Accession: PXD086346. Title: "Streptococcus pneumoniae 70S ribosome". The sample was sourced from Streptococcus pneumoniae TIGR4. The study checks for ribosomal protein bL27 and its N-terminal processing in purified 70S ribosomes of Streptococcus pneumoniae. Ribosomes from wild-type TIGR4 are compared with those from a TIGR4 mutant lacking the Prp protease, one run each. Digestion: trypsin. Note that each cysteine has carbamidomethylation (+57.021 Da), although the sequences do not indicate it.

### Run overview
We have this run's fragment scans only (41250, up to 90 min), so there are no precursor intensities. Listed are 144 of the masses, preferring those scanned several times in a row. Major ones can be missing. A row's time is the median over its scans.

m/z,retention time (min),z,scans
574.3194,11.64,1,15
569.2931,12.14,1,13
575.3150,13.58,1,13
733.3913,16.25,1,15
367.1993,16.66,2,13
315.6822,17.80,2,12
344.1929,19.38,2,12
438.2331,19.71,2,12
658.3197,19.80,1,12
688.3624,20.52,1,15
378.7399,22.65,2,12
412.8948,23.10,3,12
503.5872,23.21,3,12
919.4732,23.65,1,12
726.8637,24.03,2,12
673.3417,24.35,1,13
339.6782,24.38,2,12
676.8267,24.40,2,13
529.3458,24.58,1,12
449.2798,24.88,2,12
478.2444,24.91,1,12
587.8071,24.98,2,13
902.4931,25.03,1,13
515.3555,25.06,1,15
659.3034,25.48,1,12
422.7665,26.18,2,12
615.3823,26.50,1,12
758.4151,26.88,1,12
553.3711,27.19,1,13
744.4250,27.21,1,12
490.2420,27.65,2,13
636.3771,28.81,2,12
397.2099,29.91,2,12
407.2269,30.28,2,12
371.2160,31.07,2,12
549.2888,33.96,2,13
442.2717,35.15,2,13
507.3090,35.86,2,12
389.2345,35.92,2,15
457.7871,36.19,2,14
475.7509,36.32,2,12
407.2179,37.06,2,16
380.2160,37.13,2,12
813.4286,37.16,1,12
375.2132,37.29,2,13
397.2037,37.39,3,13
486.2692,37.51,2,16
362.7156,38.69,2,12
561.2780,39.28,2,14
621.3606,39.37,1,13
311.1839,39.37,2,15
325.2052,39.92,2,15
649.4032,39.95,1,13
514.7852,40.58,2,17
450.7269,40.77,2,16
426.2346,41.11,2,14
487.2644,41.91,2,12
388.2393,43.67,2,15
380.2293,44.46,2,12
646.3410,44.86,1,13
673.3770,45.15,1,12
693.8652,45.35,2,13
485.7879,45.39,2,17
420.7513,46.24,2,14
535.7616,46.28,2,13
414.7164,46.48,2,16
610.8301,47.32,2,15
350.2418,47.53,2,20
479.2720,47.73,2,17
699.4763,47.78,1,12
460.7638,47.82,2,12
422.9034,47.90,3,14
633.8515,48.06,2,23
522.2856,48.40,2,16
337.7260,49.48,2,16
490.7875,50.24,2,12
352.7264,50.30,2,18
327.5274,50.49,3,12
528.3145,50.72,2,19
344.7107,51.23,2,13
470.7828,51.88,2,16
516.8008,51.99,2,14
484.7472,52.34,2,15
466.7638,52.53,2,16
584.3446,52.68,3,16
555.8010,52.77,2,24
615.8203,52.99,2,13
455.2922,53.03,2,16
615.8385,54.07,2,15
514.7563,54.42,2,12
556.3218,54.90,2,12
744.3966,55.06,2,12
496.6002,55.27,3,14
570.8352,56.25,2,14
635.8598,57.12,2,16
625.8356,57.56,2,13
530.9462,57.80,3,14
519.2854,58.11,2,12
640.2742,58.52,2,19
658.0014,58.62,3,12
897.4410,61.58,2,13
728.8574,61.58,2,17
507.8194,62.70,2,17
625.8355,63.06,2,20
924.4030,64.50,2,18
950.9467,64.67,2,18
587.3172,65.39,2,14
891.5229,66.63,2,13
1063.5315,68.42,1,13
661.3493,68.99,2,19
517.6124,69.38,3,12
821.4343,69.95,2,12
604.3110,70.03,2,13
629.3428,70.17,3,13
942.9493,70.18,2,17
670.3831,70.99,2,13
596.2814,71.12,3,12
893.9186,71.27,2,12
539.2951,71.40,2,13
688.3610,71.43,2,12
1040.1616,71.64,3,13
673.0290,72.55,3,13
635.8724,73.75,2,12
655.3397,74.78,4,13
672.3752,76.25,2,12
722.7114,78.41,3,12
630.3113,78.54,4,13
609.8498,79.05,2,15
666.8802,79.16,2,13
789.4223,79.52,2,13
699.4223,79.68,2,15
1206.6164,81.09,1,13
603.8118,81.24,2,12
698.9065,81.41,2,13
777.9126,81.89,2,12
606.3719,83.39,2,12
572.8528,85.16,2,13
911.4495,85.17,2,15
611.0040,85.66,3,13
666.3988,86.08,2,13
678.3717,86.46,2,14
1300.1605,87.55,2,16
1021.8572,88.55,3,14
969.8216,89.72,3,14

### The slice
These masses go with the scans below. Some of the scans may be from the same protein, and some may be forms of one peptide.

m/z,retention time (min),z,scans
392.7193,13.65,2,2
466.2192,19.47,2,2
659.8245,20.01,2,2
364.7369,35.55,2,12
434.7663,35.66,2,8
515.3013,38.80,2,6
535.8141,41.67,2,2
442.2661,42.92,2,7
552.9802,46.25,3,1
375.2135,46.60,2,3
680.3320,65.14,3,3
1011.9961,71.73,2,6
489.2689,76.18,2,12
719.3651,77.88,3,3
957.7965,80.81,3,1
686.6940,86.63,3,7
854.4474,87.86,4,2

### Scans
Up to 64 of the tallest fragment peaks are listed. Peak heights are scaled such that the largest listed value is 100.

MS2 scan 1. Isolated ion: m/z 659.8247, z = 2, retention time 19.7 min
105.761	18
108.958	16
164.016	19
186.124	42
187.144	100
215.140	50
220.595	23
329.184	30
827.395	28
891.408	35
Peptide: TLNVGSM[+15.9949]AHSTGK
Confidence: 0.90
Other candidates: none
Peaks accounted for: y9 (891.408); b2 (215.140); b3 (329.184); y2-H2O (186.124); y9-CH4SO (827.395); a2 (187.144)

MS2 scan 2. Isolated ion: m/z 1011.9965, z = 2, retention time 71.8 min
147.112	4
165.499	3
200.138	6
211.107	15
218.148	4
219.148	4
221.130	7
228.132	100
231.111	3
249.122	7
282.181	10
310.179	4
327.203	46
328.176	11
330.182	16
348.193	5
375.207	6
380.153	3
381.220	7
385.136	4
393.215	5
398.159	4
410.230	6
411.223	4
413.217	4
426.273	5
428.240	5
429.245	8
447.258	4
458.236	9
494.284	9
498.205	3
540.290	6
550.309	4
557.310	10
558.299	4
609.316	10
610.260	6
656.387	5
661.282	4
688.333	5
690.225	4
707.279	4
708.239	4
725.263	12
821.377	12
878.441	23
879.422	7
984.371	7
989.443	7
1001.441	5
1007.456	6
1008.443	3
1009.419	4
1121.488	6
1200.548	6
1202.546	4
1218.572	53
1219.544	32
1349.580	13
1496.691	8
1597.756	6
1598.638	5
Peptide: VQVVTFMPNEGPDDLYAK
Confidence: 0.99
Other candidates: none
Peaks accounted for: y1 (147.112); y2 (218.148); y3 (381.220); y5 (609.316); y8 (878.441); y9 (1007.456); y11 (1218.572); y12 (1349.580); y13 (1496.691); b2 (228.132); b3 (327.203); b4 (426.273); y9-H2O (989.443); y11-H2O (1200.548); b2-NH3 (211.107); b3-NH3 (310.179); b6-H2O (656.387); a2 (200.138); int(TF-CO) (221.130); int(TF-H2O) (231.111); int(TF) (249.122); int(VTF-H2O) (330.182); int(VTF) (348.193); int(GPDD) (385.136); int(VVTF) (447.258)

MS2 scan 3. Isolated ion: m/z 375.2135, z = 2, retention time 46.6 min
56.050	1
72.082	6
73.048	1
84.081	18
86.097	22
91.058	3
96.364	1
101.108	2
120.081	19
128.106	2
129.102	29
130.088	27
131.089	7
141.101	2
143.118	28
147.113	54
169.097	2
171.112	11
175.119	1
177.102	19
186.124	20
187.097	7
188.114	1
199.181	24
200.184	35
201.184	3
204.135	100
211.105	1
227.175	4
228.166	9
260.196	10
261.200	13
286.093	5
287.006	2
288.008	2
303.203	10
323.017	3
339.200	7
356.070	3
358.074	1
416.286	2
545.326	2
Peptide: DFALVGK
Confidence: 0.60
Other candidates: none
Peaks accounted for: y1 (147.113); y2 (204.135); y3 (303.203); y4 (416.286); y1-H2O (129.102); y1-NH3 (130.088); y2-H2O (186.124); Imm-V (72.082); Imm-K-NH3 (84.081); Imm-L/I (86.097); Imm-K (101.108); Imm-F (120.081)

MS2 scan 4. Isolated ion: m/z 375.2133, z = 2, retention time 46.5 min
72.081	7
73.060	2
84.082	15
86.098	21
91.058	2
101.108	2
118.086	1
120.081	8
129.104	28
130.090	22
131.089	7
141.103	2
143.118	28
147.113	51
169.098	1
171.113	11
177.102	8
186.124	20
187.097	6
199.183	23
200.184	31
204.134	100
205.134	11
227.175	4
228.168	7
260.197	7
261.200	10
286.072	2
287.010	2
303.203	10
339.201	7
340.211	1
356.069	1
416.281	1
Peptide: DFALVGK
Confidence: 0.65
Other candidates: none
Peaks accounted for: y1 (147.113); y2 (204.134); y3 (303.203); y4 (416.281); y1-H2O (129.104); y2-H2O (186.124); Imm-V (72.081); Imm-K-NH3 (84.082); Imm-L/I (86.098); Imm-K (101.108); Imm-F (120.081)

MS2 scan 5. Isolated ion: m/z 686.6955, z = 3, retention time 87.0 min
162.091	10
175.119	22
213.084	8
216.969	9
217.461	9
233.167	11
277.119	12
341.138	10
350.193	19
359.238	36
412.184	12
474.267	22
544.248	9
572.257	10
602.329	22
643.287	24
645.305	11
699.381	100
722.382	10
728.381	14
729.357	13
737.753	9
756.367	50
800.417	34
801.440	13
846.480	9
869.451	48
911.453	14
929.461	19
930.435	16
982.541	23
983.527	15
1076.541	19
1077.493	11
Peptide: FGETHALILFETPQDALR
Confidence: 0.99
Other candidates: none
Peaks accounted for: y1 (175.119); y3 (359.238); y4 (474.267); y5 (602.329); y6 (699.381); y6²⁺ (350.193); y7 (800.417); y8 (929.461); y9 (1076.541); b5 (572.257); b6 (643.287); b7 (756.367); b8 (869.451); b9 (982.541); y8-H2O (911.453); a5 (544.248); int(FE) (277.119); int(PQDA) (412.184)

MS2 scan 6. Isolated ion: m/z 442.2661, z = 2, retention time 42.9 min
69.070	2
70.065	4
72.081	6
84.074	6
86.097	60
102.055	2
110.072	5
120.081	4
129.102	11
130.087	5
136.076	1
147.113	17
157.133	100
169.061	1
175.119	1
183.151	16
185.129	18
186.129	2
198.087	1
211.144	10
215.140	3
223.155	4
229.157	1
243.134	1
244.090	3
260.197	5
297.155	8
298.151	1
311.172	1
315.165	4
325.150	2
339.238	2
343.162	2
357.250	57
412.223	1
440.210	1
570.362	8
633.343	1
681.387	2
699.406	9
Peptide: AIEGGVPIK
Confidence: 0.99
Other candidates: none
Peaks accounted for: y1 (147.113); y2 (260.197); y3 (357.250); y6 (570.362); y7 (699.406); b2 (185.129); y1-H2O (129.102); y1-NH3 (130.087); y3-H2O (339.238); y7-H2O (681.387); a2 (157.133); int(PI-CO) (183.151); int(PI) (211.144); int(IE-CO) (215.140); int(IE) (243.134); int(GGVP) (311.172); int(EGGV) (343.162); Imm-P (70.065); Imm-V (72.081); Imm-L/I (86.097); Imm-E (102.055)

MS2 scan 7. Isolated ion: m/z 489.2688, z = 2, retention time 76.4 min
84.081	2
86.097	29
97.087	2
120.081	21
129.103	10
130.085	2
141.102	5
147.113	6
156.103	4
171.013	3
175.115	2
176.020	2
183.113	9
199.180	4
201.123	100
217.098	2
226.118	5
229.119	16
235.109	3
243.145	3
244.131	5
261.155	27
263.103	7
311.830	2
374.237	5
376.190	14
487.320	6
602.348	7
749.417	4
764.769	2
Peptide: DLFDLINK
Confidence: 0.99
Other candidates: none
Peaks accounted for: y1 (147.113); y2 (261.155); y3 (374.237); y4 (487.320); y5 (602.348); y6 (749.417); b2 (229.119); b3 (376.190); y1-H2O (129.103); y1-NH3 (130.085); y2-H2O (243.145); y2-NH3 (244.131); a2 (201.123); int(FD-CO) (235.109); int(FD) (263.103); Imm-K-NH3 (84.081); Imm-L/I (86.097); Imm-F (120.081)

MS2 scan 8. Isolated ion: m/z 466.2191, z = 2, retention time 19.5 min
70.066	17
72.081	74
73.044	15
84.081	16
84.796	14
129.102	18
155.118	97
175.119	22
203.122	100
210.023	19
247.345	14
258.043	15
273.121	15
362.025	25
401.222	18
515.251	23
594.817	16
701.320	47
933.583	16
Peptide: VMGENPER
Confidence: 0.99
Other candidates: none
Peaks accounted for: y1 (175.119); y3 (401.222); y4 (515.251); y6 (701.320); a2 (203.122); Imm-P (70.066); Imm-V (72.081)

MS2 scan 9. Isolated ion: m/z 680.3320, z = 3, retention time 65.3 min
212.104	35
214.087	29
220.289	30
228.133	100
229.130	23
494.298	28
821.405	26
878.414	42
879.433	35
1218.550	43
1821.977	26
Peptide: VQVVTFM[+15.9949]PNEGPDDLYAK
Confidence: 0.90
Other candidates: none
Peaks accounted for: y4 (494.298); y7 (821.405); y8 (878.414); y11 (1218.550); b2 (228.133); int(PN) (212.104)

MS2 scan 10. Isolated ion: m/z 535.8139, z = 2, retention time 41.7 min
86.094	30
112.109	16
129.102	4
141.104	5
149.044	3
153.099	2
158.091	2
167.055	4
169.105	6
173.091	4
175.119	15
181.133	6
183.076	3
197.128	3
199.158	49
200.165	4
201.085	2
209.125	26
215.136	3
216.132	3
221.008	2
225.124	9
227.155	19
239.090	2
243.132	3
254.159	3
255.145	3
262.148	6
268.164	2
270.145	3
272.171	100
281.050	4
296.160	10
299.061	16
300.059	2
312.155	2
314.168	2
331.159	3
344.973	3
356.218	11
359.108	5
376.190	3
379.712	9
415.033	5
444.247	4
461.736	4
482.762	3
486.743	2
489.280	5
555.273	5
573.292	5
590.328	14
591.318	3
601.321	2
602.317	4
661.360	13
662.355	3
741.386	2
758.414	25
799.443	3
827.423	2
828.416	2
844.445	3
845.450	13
Peptide: LIEISKDPR
Confidence: 0.95
Other candidates: none
Peaks accounted for: y1 (175.119); y2 (272.171); y5 (602.317); y7 (844.445); b3 (356.218); b7 (799.443); y1-NH3 (158.091); y2-H2O (254.159); y2-NH3 (255.145); y7-NH3 (827.423); int(SKD) (331.159); Imm-L/I (86.094)

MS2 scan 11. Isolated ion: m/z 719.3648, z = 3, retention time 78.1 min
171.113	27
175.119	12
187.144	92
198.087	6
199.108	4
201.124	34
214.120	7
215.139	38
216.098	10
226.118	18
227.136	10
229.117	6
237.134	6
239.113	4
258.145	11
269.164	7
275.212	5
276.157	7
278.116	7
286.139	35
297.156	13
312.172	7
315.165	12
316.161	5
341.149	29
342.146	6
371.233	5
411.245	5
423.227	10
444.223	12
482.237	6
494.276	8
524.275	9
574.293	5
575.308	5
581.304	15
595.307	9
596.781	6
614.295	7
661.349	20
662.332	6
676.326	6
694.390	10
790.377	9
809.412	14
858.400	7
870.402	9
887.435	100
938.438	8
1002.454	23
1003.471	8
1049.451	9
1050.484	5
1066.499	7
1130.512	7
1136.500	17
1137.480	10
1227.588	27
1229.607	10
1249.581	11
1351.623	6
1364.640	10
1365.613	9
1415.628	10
Peptide: TLVNTVLSM[+15.9949]DKEDVATFEK
Confidence: 0.99
Other candidates: none
Peaks accounted for: y2 (276.157); y3 (423.227); y4 (524.275); y5 (595.307); y6 (694.390); y7 (809.412); y8 (938.438); y12 (1415.628); b2 (215.139); y2-H2O (258.145); a2 (187.144)
Probable co-eluting peptide: GLDISGVTHVYNYDIPQDPESYVHR, charge 4, m/z 719.35; its peaks: b2 (171.113); y1 (175.119); b3 (286.139); y3 (411.245); y5 (661.349); y10 (1227.588)

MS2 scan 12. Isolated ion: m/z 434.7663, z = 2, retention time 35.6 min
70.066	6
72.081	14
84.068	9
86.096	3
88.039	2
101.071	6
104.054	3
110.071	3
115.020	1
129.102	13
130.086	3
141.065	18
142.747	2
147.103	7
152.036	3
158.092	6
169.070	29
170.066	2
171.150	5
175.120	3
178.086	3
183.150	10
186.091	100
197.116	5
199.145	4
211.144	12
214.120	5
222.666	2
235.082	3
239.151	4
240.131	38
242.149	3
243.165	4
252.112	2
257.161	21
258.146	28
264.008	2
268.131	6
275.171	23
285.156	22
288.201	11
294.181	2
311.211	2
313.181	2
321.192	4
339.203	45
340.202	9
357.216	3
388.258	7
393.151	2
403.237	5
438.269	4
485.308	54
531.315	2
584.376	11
Peptide: ANVVPIQK
Confidence: 0.98
Other candidates: none
Peaks accounted for: y2 (275.171); y3 (388.258); y4 (485.308); y5 (584.376); b3 (285.156); y1-H2O (129.102); y1-NH3 (130.086); y2-NH3 (258.146); b3-NH3 (268.131); a2 (158.092); a3 (257.161); int(PIQ) (339.203); int(VPIQ) (438.269); Imm-P (70.066); Imm-V (72.081); Imm-L/I (86.096); Imm-Q (101.071)

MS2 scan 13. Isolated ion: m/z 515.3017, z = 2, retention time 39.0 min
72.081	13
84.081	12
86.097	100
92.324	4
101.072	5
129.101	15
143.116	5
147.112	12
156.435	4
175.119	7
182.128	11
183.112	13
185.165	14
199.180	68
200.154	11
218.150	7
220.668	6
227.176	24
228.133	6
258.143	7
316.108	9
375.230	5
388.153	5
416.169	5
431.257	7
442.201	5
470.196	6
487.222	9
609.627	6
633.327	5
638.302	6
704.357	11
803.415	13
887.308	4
Peptide: IIVASDNVAK
Confidence: 0.99
Other candidates: none
Peaks accounted for: y1 (147.112); y2 (218.150); y4 (431.257); y6 (633.327); y7 (704.357); y8 (803.415); b2 (227.176); y1-H2O (129.101); a2 (199.180); int(VAS) (258.143); Imm-V (72.081); Imm-K-NH3 (84.081); Imm-L/I (86.097)

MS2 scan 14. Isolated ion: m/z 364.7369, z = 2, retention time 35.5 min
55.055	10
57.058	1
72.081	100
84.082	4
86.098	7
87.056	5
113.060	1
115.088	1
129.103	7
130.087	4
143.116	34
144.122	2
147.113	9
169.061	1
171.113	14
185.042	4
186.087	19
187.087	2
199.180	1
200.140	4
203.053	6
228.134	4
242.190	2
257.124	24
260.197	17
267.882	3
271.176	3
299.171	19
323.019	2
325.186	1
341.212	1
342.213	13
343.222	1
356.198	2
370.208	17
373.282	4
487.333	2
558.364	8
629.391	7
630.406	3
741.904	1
Peptide: VAANIIK
Confidence: 0.99
Other candidates: none
Peaks accounted for: y1 (147.113); y2 (260.197); y3 (373.282); y4 (487.333); y5 (558.364); y6 (629.391); b2 (171.113); b4 (356.198); y1-H2O (129.103); y1-NH3 (130.087); a2 (143.116); int(AN) (186.087); int(NI-CO) (200.140); int(NI) (228.134); int(AAN) (257.124); int(ANI) (299.171); int(AANI) (370.208); Imm-V (72.081); Imm-K-NH3 (84.082); Imm-L/I (86.098); Imm-N (87.056)

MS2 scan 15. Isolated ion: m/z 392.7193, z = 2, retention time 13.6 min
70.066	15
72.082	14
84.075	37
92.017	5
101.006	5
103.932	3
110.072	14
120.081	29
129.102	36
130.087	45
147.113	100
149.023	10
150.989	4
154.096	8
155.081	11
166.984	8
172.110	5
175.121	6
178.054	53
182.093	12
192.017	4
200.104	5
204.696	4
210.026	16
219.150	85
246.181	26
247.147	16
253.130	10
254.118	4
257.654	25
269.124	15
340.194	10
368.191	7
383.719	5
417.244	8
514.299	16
Peptide: QAAPGNVK
Confidence: 0.98
Other candidates: none
Peaks accounted for: y1 (147.113); y2 (246.181); y4 (417.244); y5 (514.299); y5²⁺ (257.654); b2 (200.104); b4 (368.191); y1-H2O (129.102); y1-NH3 (130.087); b2-H2O (182.093); b3-H2O (253.130); b3-NH3 (254.118); a2 (172.110); prec-H2O²⁺ (383.719); int(PG) (155.081); int(PGN) (269.124); Imm-P (70.066); Imm-V (72.082)

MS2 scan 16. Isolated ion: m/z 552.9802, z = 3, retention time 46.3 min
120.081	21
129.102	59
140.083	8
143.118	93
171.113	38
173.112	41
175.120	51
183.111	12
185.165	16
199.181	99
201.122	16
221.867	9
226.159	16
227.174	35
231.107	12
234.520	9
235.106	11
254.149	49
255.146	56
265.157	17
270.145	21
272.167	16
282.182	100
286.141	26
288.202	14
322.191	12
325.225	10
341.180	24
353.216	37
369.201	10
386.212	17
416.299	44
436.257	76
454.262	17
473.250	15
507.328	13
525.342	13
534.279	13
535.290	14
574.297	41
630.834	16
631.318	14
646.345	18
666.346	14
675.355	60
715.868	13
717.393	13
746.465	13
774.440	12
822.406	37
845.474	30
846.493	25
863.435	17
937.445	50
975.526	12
Against scan 13, the neutral mass is about 627.33 Da heavier. Recurring here: scan 13's b2. Shifted by that mass: scan 13's y1 to 774.440 (y6 here), y2 to 845.474 (y7 here).
Peptide: IIVASDNVAKDDLRK
Confidence: 0.99
Other candidates: none
Peaks accounted for: y3 (416.299); y5 (646.345); y6 (774.440); y7 (845.474); y11²⁺ (630.834); y12²⁺ (666.346); b2 (227.174); y1-H2O (129.102); a2 (199.181)

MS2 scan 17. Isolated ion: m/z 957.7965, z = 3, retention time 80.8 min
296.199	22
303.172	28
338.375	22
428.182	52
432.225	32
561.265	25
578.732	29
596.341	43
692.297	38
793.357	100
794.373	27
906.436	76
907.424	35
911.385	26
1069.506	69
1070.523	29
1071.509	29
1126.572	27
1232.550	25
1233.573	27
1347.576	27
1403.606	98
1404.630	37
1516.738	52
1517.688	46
Peptide: no reliable match

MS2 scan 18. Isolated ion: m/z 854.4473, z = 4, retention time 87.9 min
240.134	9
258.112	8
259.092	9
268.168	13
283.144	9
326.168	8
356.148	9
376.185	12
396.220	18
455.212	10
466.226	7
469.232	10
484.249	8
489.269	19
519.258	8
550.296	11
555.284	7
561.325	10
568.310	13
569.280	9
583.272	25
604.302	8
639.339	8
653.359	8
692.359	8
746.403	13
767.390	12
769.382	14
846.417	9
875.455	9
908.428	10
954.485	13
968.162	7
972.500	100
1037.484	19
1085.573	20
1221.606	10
Peptide: ALPEELNPVEEVASAAAAPVAQTAIPEGTVIGDGK
Confidence: 0.90
Other candidates: none
Peaks accounted for: y4 (376.185); y5 (489.269); y8 (746.403); y9 (875.455); y10 (972.500); y11 (1085.573); b6 (653.359); b7 (767.390); b11 (1221.606); y10-H2O (954.485); int(AAP) (240.134); int(EE) (259.092); int(APV) (268.168); int(PEE) (356.148); int(LPEE) (469.232); int(PVAQTA) (568.310); int(PEELN) (583.272)

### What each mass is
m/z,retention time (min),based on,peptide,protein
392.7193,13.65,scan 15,QAAPGNVK,manL
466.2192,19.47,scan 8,VMGENPER,manL
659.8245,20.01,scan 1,TLNVGSM[+15.9949]AHSTGK,manL
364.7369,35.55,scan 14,VAANIIK,manL
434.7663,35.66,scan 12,ANVVPIQK,manL
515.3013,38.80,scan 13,IIVASDNVAK,manL
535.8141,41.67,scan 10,LIEISKDPR,manL
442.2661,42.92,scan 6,AIEGGVPIK,manL
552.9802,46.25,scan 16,IIVASDNVAKDDLRK,manL
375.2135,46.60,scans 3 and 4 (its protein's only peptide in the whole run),DFALVGK (uncertain),"msrD, if the peptide is right (rests on one peptide)"
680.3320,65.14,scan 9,VQVVTFM[+15.9949]PNEGPDDLYAK,manL
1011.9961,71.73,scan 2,VQVVTFMPNEGPDDLYAK,manL
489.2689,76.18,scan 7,DLFDLINK,manL
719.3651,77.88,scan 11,TLVNTVLSM[+15.9949]DKEDVATFEK,manL
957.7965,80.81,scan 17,unassigned,-
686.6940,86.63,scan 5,FGETHALILFETPQDALR,manL
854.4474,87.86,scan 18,ALPEELNPVEEVASAAAAPVAQTAIPEGTVIGDGK,manL

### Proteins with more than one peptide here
- Scans 1, 2, 5, 6, 7, 8, 9, 10, 11, 12, 13, 14, 15, 16 and 18: 14 peptides of PTS system mannose-specific EIIAB component (manL, A0A0H2UN99). These scans cover residues 34-51, 83-90, 121-127, 135-169, 199-213, 218-301 and 321-328 of its 332 residues.